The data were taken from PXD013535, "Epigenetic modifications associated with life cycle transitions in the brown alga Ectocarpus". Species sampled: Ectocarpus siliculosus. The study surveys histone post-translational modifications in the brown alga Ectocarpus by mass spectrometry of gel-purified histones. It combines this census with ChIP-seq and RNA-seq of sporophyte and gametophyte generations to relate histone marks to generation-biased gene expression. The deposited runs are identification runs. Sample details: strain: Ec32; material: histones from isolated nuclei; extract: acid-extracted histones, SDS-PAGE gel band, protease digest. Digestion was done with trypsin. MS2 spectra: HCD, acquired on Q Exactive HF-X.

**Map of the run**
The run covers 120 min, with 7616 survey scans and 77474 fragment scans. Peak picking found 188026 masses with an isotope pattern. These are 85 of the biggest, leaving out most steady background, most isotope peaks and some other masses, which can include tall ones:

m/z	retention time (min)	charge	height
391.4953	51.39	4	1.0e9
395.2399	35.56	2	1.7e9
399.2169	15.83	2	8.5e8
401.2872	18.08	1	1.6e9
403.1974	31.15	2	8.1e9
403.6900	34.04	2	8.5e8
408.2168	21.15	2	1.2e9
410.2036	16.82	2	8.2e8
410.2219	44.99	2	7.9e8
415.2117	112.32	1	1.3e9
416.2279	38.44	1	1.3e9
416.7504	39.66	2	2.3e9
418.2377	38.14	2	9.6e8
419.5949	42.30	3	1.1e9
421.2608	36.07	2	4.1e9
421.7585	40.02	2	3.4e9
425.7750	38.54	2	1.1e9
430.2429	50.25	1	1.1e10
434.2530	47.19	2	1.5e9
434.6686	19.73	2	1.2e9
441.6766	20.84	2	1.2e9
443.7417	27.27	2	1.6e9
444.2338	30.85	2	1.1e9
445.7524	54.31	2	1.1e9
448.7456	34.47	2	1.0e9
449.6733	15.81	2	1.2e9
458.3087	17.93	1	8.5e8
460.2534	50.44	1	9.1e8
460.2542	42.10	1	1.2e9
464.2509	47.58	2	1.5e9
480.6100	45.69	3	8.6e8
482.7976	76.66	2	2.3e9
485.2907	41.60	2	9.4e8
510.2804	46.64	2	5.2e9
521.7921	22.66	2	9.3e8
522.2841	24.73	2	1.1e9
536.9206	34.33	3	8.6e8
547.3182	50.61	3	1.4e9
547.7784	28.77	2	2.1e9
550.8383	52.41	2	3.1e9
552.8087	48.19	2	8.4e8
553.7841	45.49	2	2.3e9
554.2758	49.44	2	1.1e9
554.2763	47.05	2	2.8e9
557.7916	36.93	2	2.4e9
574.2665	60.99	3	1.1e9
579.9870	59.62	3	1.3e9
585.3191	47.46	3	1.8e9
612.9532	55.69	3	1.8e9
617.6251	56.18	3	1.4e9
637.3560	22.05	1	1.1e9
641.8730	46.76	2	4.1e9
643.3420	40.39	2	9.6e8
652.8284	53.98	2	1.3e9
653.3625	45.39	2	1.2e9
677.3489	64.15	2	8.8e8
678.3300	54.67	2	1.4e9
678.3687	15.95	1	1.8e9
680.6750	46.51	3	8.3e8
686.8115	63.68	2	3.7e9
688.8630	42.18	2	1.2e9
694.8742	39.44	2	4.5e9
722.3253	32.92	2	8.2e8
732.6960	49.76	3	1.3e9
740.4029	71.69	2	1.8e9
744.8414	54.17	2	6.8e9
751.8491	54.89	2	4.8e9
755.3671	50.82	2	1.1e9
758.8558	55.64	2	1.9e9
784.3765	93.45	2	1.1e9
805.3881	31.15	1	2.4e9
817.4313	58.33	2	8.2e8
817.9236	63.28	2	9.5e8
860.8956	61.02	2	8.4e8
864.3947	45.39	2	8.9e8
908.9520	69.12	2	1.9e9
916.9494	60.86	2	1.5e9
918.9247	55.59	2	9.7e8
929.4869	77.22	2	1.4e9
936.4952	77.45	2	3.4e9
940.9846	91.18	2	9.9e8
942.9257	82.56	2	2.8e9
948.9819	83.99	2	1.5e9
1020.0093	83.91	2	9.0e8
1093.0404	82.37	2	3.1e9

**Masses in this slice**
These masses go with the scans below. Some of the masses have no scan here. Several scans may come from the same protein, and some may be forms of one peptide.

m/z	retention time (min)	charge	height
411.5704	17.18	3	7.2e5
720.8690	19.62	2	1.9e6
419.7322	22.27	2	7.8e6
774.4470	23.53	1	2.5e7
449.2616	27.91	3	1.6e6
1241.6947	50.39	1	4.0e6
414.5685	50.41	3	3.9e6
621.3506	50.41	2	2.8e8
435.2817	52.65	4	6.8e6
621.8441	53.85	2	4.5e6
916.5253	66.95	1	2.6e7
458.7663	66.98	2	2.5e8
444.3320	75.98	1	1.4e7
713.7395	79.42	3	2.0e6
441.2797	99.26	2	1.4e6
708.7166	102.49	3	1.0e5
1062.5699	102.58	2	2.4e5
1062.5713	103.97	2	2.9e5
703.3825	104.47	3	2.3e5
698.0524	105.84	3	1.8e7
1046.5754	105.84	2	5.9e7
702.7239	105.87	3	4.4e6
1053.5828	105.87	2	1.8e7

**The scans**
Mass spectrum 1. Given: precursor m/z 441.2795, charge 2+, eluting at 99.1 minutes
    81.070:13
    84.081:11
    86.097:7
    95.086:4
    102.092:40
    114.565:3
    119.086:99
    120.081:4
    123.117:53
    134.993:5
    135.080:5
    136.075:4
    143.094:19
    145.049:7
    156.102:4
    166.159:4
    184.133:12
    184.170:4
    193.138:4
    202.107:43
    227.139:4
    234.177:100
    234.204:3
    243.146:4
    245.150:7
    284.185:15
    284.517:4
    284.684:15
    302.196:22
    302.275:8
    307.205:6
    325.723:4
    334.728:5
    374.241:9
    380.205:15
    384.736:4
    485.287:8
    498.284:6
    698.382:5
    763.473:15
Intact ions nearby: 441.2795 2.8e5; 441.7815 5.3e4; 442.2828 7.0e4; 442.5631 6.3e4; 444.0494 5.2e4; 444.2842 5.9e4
Best match: unassigned

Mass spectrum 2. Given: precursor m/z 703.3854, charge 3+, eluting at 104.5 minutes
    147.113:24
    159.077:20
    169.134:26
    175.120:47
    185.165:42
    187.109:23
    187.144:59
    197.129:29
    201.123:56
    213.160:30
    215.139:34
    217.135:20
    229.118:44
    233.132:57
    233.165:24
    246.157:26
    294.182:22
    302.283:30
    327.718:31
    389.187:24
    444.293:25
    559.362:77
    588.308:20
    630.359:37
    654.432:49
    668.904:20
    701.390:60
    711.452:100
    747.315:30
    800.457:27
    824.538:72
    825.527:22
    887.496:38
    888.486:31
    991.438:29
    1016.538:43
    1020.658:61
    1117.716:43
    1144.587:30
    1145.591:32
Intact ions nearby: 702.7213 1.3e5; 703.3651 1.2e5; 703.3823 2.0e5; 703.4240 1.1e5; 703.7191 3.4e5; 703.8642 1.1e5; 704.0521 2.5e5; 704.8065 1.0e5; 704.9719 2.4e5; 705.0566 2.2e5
Best match: LVGDW(+15.99)C(+57.02)PFPPVLGPLVLGR
Probability: 0.70
Next best: none
Peaks accounted for: int(PV-CO) at 169.134; y1 at 175.120; a2 at 185.165; int(PV) at 197.129; b2 at 213.160; int(PPV) at 294.182; y6(2+) at 327.718; y4 at 444.293; y11(2+) at 559.362; y6 at 654.432; y7 at 711.452; b6 at 747.315; y8 at 824.538; b8 at 991.438; y10 at 1020.658; y11 at 1117.716

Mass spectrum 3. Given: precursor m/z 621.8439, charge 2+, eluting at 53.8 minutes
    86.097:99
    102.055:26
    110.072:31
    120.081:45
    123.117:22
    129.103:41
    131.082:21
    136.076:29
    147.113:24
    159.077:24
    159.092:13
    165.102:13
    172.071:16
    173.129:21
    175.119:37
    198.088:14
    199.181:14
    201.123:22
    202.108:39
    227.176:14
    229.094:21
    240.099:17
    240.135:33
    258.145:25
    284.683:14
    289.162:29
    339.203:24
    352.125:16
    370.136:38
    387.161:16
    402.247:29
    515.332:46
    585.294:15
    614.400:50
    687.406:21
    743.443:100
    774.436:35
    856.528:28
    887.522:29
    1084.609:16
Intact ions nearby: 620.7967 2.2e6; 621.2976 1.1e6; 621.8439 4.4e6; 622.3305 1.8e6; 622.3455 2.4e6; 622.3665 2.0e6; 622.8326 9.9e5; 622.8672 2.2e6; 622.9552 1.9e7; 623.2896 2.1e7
Best match: ASGGNIQ(+0.98)VLINR
Probability: 0.99
Next best: none
Peaks accounted for: imm(L/I) at 86.097; a2 at 131.082; b2 at 159.077; int(GN) at 172.071; y1 at 175.119; b3-H2O at 198.088; int(LI-CO) at 199.181; int(LI) at 227.176; int(GGN) at 229.094; y2 at 289.162; b5-NH3 at 370.136; b5 at 387.161; y3 at 402.247; y4 at 515.332; y5 at 614.400; y6 at 743.443; y7 at 856.528; y10 at 1084.609

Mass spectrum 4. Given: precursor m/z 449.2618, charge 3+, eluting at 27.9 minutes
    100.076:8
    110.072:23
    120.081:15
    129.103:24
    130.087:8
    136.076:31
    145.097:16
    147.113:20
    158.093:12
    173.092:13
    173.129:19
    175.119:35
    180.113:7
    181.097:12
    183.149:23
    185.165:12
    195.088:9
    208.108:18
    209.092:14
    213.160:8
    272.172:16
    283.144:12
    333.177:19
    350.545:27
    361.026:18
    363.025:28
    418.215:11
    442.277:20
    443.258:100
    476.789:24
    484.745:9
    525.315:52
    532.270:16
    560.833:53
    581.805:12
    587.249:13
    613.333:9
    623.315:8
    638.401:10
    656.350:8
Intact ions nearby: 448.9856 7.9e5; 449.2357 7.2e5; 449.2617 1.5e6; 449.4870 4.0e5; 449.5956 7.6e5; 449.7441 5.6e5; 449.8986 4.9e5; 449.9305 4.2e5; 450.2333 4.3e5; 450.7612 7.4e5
Best match: QPAPSARPVPVAR
Probability: 0.99
Next best: none
Peaks accounted for: y1-NH3 at 158.093; y1 at 175.119; b2-H2O at 208.108; b2-NH3 at 209.092; y10(3+) at 350.545; y4 at 442.277; precursor-H2O(3+) at 443.258; y9(2+) at 476.789; y10(2+) at 525.315; y11(2+) at 560.833; y6 at 638.401

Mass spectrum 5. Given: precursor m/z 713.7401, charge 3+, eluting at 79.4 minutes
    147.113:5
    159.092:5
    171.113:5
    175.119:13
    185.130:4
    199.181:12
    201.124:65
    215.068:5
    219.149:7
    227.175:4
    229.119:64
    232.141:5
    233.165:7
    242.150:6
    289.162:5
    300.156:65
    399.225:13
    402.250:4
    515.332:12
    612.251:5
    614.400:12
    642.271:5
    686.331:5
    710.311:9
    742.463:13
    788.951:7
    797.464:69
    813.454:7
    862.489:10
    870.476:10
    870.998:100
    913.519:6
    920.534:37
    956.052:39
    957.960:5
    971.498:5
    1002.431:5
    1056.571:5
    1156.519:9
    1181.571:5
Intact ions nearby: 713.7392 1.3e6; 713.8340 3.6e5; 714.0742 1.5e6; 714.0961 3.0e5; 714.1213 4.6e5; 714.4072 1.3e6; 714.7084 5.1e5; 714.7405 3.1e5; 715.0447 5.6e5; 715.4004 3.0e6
Relative to scan 3, this peptide measures about 896.53 Da heavier. The peaks in common include scan 3's y1, y2, y3, y4 and y5.
Best match: DLAVFPVRASGGNIQVLINR
Probability: 0.99
Next best: none
Peaks accounted for: int(AV) at 171.113; y1 at 175.119; int(LA) at 185.130; int(LI-CO) at 199.181; a2 at 201.124; int(LI) at 227.175; b2 at 229.119; int(IQ) at 242.150; y2 at 289.162; b3 at 300.156; b4 at 399.225; y3 at 402.250; y4 at 515.332; y5 at 614.400; y6 at 742.463; y15-NH3(2+) at 788.951; y15(2+) at 797.464; y16-NH3(2+) at 862.489; y16(2+) at 870.998; y17(2+) at 920.534; y18(2+) at 956.052

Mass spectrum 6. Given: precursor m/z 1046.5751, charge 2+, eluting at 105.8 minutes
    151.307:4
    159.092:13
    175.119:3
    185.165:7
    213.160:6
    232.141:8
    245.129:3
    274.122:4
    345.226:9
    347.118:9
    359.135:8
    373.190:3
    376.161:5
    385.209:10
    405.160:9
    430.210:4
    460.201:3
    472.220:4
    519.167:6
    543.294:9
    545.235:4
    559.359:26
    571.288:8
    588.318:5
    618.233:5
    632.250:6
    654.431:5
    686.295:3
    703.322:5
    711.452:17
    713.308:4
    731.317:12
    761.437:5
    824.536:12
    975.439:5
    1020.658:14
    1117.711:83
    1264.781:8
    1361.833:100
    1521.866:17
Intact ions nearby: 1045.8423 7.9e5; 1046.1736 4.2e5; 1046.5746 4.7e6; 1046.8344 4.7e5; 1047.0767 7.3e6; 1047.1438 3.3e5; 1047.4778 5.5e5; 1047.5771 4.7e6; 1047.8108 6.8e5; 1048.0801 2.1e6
Best match: LVGDWC(+57.02)PFPPVLGPLVLGR
Probability: 0.99
Next best: none
Peaks accounted for: imm(W) at 159.092; y1 at 175.119; a2 at 185.165; b2 at 213.160; y2 at 232.141; int(PF) at 245.129; y3 at 345.226; int(WC(+57.02)) at 347.118; int(GDW) at 359.135; b4 at 385.209; int(C(+57.02)PF) at 405.160; int(GDWC(+57.02)) at 519.167; a5 at 543.294; y11(2+) at 559.359; b5 at 571.288; y6 at 654.431; a6 at 703.322; y7 at 711.452; b6-H2O at 713.308; b6 at 731.317; y14(2+) at 761.437; y8 at 824.536; b8 at 975.439; y10 at 1020.658; y11 at 1117.711; y12 at 1264.781; y13 at 1361.833; y14 at 1521.866

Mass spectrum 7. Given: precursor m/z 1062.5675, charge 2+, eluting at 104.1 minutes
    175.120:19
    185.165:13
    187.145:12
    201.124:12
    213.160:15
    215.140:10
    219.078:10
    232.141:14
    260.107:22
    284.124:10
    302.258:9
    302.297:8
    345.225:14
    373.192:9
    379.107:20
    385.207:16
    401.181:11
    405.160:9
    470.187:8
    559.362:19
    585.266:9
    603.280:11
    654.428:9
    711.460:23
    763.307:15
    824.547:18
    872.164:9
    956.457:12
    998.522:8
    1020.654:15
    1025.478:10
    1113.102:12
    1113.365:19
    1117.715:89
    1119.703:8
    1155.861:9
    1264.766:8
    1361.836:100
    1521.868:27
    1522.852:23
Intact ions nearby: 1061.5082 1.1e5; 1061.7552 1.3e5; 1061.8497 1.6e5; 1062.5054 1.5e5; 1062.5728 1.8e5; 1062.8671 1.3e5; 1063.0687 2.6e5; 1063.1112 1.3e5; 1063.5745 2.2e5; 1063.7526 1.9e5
Compared with scan 6, the neutral mass is about 31.98 Da heavier. The peaks in common include scan 6's y7, y8, y10, y11, y11(2+), y12, y13 and y14. Shifted by that mass: that scan's b5 to 603.280, b6 to 763.307.
Best match: LVGDW(+31.99)C(+57.02)PFPPVLGPLVLGR
Probability: 0.90
Next best: none
Peaks accounted for: y1 at 175.120; a2 at 185.165; b2 at 213.160; y2 at 232.141; y3 at 345.225; int(W(+31.99)C(+57.02)) at 379.107; b4 at 385.207; int(C(+57.02)PF) at 405.160; y11(2+) at 559.362; b5-H2O at 585.266; b5 at 603.280; y6 at 654.428; y7 at 711.460; b6 at 763.307; y8 at 824.547; y10 at 1020.654; y11 at 1117.715; y12 at 1264.766; y13 at 1361.836; y14 at 1521.868

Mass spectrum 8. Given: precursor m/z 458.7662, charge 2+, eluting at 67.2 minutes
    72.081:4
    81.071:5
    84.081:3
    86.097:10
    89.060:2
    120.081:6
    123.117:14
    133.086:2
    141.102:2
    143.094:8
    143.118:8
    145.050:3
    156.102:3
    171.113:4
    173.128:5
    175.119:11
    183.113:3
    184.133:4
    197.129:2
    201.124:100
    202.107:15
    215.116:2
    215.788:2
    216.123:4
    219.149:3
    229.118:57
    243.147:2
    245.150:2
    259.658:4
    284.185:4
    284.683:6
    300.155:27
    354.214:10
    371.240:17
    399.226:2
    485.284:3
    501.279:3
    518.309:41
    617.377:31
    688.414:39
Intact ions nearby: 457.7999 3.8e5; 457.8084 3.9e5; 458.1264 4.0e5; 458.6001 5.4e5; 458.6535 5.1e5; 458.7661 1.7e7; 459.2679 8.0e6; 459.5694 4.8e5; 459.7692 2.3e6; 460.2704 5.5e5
Relative to scan 5, the neutral mass is about 1222.68 Da lighter. Shared peaks include that scan's b2, b3, b4 and y1. Moved by the same mass, divided by the ion's charge: that scan's y16(2+) to 259.658 (y4(2+) here).
Best match: DLAVFPVR
Probability: 0.95
Next best: none
Peaks accounted for: imm(V) at 72.081; imm(L/I) at 86.097; imm(F) at 120.081; int(AV-CO) at 143.118; int(AV) at 171.113; y1 at 175.119; int(PV) at 197.129; a2 at 201.124; b2 at 229.118; y4(2+) at 259.658; b3 at 300.155; y3-NH3 at 354.214; y3 at 371.240; b4 at 399.226; y4-NH3 at 501.279; y4 at 518.309; y5 at 617.377; y6 at 688.414

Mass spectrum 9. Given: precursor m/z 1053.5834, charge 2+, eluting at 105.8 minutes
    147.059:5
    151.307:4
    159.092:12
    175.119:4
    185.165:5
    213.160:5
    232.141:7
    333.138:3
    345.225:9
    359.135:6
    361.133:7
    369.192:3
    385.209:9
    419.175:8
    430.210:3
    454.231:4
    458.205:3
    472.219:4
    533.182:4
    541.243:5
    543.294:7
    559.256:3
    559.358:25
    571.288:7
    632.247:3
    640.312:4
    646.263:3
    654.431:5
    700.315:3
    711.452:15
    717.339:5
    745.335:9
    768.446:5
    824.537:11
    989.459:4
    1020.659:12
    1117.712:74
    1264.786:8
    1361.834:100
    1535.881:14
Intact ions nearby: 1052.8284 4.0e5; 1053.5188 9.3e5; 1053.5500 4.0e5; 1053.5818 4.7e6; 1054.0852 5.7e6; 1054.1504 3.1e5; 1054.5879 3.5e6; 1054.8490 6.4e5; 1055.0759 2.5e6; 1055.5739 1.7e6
Against scan 6, the neutral mass is about 14.02 Da heavier. Shared peaks include scan 6's y6, y7, y8, y10, y11, y11(2+), y12 and y13. Shifted by that mass, divided by the ion's charge: that scan's b6 to 745.335, b8 to 989.459, y14 to 1535.881, y14(2+) to 768.446.
Best match: LVGDWC(+71.04)PFPPVLGPLVLGR
Probability: 0.90
Next best: none
Peaks accounted for: imm(W) at 159.092; y1 at 175.119; a2 at 185.165; b2 at 213.160; y2 at 232.141; int(WC(+71.04)-CO) at 333.138; y3 at 345.225; int(GDW) at 359.135; int(WC(+71.04)) at 361.133; b4 at 385.209; int(C(+71.04)PF) at 419.175; int(VGDW) at 458.205; int(GDWC(+71.04)) at 533.182; a5 at 543.294; y11(2+) at 559.358; b5 at 571.288; y6 at 654.431; y7 at 711.452; a6 at 717.339; b6 at 745.335; y14(2+) at 768.446; y8 at 824.537; b8 at 989.459; y10 at 1020.659; y11 at 1117.712; y12 at 1264.786; y13 at 1361.834; y14 at 1535.881

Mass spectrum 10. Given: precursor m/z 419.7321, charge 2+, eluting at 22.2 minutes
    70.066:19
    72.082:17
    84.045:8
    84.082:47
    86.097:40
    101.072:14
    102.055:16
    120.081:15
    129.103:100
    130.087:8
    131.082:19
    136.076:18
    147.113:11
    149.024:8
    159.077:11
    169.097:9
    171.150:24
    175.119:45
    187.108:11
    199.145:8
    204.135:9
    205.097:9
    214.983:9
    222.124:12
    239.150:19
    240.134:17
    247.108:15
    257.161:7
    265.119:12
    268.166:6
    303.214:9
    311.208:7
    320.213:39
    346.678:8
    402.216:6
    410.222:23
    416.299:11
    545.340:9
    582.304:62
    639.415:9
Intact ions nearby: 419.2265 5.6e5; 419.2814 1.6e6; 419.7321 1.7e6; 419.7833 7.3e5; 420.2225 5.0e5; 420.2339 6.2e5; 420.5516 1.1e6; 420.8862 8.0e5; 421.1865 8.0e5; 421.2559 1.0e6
Best match: unassigned

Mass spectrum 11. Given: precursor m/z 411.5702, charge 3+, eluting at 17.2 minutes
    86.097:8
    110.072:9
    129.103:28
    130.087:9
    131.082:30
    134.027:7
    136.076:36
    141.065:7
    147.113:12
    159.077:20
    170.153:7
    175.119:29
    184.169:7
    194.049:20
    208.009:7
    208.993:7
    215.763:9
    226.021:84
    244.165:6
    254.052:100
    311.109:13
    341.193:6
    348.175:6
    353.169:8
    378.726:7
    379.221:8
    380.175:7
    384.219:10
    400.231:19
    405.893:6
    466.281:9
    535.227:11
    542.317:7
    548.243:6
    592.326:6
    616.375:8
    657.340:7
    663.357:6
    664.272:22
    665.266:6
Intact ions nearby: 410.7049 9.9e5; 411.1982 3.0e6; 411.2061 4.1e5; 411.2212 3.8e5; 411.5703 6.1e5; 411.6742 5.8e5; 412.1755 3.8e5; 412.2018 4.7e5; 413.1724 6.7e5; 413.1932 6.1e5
Best match: RAPTGQRPPPR
Probability: 0.35
Next best: none
Peaks accounted for: y1 at 175.119; b7(2+) at 384.219; precursor-NH3(3+) at 405.893; y4 at 466.281

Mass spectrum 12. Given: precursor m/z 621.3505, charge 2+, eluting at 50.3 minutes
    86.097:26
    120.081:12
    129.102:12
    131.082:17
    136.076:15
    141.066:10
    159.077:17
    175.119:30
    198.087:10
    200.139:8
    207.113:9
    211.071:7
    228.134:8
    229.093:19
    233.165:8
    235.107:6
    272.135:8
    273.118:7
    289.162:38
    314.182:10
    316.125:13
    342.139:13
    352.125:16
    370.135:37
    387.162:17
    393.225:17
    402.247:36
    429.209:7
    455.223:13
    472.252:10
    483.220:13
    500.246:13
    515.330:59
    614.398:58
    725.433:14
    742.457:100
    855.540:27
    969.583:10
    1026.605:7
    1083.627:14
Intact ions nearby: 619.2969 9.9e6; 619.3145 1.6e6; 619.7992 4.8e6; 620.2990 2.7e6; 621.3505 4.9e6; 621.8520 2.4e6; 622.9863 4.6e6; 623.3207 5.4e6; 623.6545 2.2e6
Against scan 3, this peptide measures about 0.99 Da lighter. The peaks in common include that scan's b2, b5, y1, y2, y3, y4 and y5. Shifted by that mass: that scan's y6 to 742.457, y7 to 855.540, y10 to 1083.627.
Best match: ASGGNIQVLINR
Probability: 0.99
Next best: none
Peaks accounted for: imm(L/I) at 86.097; a2 at 131.082; b2-H2O at 141.066; b2 at 159.077; y1 at 175.119; b3-H2O at 198.087; int(NI-CO) at 200.139; int(NI) at 228.134; int(GGN) at 229.093; y2-NH3 at 272.135; b4 at 273.118; y2 at 289.162; int(SGGN) at 316.125; b5-NH3 at 370.135; b5 at 387.162; y3 at 402.247; a6 at 472.252; b6-NH3 at 483.220; b6 at 500.246; y4 at 515.330; y5 at 614.398; y6-NH3 at 725.433; y6 at 742.457; y7 at 855.540; y8 at 969.583; y9 at 1026.605; y10 at 1083.627

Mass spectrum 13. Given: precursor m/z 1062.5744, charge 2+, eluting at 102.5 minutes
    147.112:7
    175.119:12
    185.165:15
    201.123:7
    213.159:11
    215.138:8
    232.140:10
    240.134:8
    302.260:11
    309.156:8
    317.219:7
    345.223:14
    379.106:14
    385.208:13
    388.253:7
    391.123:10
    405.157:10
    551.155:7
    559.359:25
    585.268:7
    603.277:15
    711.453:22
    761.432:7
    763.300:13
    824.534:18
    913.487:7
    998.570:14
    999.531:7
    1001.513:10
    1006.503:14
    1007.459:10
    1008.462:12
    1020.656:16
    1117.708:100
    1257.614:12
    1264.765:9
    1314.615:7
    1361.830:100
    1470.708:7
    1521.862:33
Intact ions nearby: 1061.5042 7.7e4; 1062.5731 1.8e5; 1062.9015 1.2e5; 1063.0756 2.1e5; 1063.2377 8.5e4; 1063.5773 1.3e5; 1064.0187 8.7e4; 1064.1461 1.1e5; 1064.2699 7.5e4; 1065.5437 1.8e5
Same precursor as scan 7, but 2 min earlier. Recurring here: scan 7's y7, y8, y10, y11, y11(2+), y12, y13 and y14.
Best match: LVGDW(+31.99)C(+57.02)PFPPVLGPLVLGR
Probability: 0.90
Next best: none
Peaks accounted for: y1 at 175.119; a2 at 185.165; b2 at 213.159; y2 at 232.140; y3 at 345.223; int(W(+31.99)C(+57.02)) at 379.106; b4 at 385.208; int(GDW(+31.99)) at 391.123; int(C(+57.02)PF) at 405.157; int(GDW(+31.99)C(+57.02)) at 551.155; y11(2+) at 559.359; b5-H2O at 585.268; b5 at 603.277; y7 at 711.453; y14(2+) at 761.432; b6 at 763.300; y8 at 824.534; y10 at 1020.656; y11 at 1117.708; y12 at 1264.765; y13 at 1361.830; b13 at 1470.708; y14 at 1521.862

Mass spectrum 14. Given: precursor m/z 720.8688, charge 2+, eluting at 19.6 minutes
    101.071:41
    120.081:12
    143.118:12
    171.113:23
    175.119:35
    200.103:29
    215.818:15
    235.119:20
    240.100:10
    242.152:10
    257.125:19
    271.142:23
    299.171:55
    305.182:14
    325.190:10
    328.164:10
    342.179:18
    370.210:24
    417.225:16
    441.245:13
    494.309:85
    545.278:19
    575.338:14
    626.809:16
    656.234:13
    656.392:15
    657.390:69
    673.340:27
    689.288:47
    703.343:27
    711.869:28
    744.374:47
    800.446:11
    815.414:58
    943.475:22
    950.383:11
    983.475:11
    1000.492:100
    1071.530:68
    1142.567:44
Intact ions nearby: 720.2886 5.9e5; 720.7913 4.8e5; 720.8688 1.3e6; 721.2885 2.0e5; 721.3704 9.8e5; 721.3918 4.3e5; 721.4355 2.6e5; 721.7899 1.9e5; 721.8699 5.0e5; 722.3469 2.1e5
Best match: VAQAAGQAAQQNQR
Probability: 0.99
Next best: none
Peaks accounted for: imm(Q) at 101.071; a2 at 143.118; b2 at 171.113; y1 at 175.119; int(AQ) at 200.103; int(QQ) at 257.125; int(AQA) at 271.142; b3 at 299.171; int(AQQ) at 328.164; int(AQAA) at 342.179; b4 at 370.210; y3 at 417.225; b5 at 441.245; y4 at 545.278; y5 at 673.340; precursor-H2O(2+) at 711.869; y6 at 744.374; y7 at 815.414; y8 at 943.475; y9-NH3 at 983.475; y9 at 1000.492; y10 at 1071.530; y11 at 1142.567

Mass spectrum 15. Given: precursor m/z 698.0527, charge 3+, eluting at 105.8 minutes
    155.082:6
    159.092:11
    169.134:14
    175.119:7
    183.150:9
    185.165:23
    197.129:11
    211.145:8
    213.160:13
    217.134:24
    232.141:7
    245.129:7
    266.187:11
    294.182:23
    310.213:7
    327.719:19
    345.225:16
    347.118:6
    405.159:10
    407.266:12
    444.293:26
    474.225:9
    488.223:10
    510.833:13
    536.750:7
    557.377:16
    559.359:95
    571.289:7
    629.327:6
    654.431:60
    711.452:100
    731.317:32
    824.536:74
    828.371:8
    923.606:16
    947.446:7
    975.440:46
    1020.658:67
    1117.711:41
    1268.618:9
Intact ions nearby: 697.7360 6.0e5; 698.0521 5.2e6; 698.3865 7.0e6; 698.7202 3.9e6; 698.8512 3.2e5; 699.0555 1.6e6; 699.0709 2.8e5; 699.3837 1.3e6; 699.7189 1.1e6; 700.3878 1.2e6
Same neutral mass as scan 6, in a different charge state and at about the same time. Recurring here: scan 6's y2, y3, y6, y7, y8, y10, y11 and y11(2+).
Best match: LVGDWC(+57.02)PFPPVLGPLVLGR
Probability: 0.99
Next best: none
Peaks accounted for: int(GP) at 155.082; imm(W) at 159.092; int(PV-CO) at 169.134; y1 at 175.119; int(PL-CO) at 183.150; a2 at 185.165; int(PV) at 197.129; int(PL) at 211.145; b2 at 213.160; int(PF-CO) at 217.134; y2 at 232.141; int(PF) at 245.129; int(PPV) at 294.182; int(PVL) at 310.213; y6(2+) at 327.719; y3 at 345.225; int(WC(+57.02)) at 347.118; int(C(+57.02)PF) at 405.159; int(PPVL) at 407.266; y4 at 444.293; y10(2+) at 510.833; y5 at 557.377; y11(2+) at 559.359; b5 at 571.289; y6 at 654.431; y7 at 711.452; b6 at 731.317; y8 at 824.536; b7 at 828.371; y9 at 923.606; a8 at 947.446; b8 at 975.440; y10 at 1020.658; y11 at 1117.711; b11 at 1268.618

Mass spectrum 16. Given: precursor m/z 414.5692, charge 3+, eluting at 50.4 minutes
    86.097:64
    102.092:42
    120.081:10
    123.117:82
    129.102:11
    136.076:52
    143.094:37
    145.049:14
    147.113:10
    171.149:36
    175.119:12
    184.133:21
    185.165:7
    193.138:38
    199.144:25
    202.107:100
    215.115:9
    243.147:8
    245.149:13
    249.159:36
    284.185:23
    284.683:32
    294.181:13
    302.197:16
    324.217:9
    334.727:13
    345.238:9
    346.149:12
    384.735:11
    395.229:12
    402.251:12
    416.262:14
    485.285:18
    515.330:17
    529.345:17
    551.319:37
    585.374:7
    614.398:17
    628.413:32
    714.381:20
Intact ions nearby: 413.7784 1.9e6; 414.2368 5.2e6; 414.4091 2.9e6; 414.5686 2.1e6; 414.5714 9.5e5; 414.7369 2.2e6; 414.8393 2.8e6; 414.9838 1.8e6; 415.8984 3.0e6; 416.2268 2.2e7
The same neutral mass as scan 12, at another charge and at about the same time. Recurring here: scan 12's y1, y3, y4 and y5.
Best match: ASGGNIQVLINR
Probability: 0.90
Next best: none
Peaks accounted for: imm(L/I) at 86.097; y1 at 175.119; y3 at 402.251; y4 at 515.330; y5 at 614.398

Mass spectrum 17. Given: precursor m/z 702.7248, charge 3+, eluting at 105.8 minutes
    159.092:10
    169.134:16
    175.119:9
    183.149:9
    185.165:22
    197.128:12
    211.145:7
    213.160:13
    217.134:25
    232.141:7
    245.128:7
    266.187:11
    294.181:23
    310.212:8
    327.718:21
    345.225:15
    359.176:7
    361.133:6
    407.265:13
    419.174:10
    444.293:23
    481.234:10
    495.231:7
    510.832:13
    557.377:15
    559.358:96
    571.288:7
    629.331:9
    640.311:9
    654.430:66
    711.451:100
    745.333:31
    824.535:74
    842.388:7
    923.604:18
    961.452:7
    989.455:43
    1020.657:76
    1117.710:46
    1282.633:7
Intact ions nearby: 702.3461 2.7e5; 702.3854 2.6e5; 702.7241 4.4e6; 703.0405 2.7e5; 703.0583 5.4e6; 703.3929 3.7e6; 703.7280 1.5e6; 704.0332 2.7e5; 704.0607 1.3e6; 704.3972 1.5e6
The same neutral mass as scan 9, in a different charge state and at about the same time. Recurring here: that scan's y2, y3, y6, y7, y8, y10, y11 and y11(2+).
Best match: LVGDWC(+71.04)PFPPVLGPLVLGR
Probability: 0.90
Next best: none
Peaks accounted for: imm(W) at 159.092; int(PV-CO) at 169.134; y1 at 175.119; int(PL-CO) at 183.149; a2 at 185.165; int(PV) at 197.128; int(PL) at 211.145; b2 at 213.160; int(PF-CO) at 217.134; y2 at 232.141; int(PF) at 245.128; int(PPV) at 294.181; int(PVL) at 310.212; y6(2+) at 327.718; y3 at 345.225; int(WC(+71.04)) at 361.133; int(PPVL) at 407.265; int(C(+71.04)PF) at 419.174; y4 at 444.293; y10(2+) at 510.832; y5 at 557.377; y11(2+) at 559.358; b5 at 571.288; y6 at 654.430; y7 at 711.451; b6 at 745.333; y8 at 824.535; b7 at 842.388; y9 at 923.604; b8 at 989.455; y10 at 1020.657; y11 at 1117.710; b11 at 1282.633

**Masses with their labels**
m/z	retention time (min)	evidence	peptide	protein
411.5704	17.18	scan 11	RAPTGQRPPPR (only a guess)	LSm14-1, if the peptide is right
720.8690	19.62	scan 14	VAQAAGQAAQQNQR	LSm14-1
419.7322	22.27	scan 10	unassigned	-
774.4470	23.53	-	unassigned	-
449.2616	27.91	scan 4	QPAPSARPVPVAR	LSm14-1
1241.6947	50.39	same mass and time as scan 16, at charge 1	ASGGNIQVLINR	Ferredoxin component (D8LQ48)
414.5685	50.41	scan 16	ASGGNIQVLINR	Ferredoxin component (D8LQ48)
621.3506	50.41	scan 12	ASGGNIQVLINR	Ferredoxin component (D8LQ48)
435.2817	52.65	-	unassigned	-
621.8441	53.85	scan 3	ASGGNIQ(+0.98)VLINR	Ferredoxin component (D8LQ48)
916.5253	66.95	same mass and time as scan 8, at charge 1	DLAVFPVR	Ferredoxin component (D8LQ48)
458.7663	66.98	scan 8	DLAVFPVR	Ferredoxin component (D8LQ48)
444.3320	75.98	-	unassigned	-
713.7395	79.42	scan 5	DLAVFPVRASGGNIQVLINR	Ferredoxin component (D8LQ48)
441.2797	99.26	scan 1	unassigned	-
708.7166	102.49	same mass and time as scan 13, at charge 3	LVGDW(+31.99)C(+57.02)PFPPVLGPLVLGR	Ferredoxin component (D8LQ48)
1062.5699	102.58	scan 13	LVGDW(+31.99)C(+57.02)PFPPVLGPLVLGR	Ferredoxin component (D8LQ48)
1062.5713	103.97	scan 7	LVGDW(+31.99)C(+57.02)PFPPVLGPLVLGR	Ferredoxin component (D8LQ48)
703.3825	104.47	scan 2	LVGDW(+15.99)C(+57.02)PFPPVLGPLVLGR (uncertain)	Ferredoxin component (D8LQ48), if the peptide is right
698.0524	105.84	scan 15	LVGDWC(+57.02)PFPPVLGPLVLGR	Ferredoxin component (D8LQ48)
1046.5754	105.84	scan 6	LVGDWC(+57.02)PFPPVLGPLVLGR	Ferredoxin component (D8LQ48)
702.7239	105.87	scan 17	LVGDWC(+71.04)PFPPVLGPLVLGR	Ferredoxin component (D8LQ48)
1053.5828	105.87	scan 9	LVGDWC(+71.04)PFPPVLGPLVLGR	Ferredoxin component (D8LQ48)

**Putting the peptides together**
- Scans 3, 5, 6, 7, 8, 9, 12, 13, 15, 16 and 17: 4 peptides of Ferredoxin component (Esi_0059_0038, D8LQ48). These scans cover residues 125-143 and 149-168 of its 194 residues. Scan 2 may belong here too.
- Scans 4 and 14: 2 peptides of Novel Sm-like protein with long N-and C-terminal domains (LSm14-1, D8LRU5). These scans cover residues 166-178 and 194-207 of its 520 residues. Scan 11 may belong here too.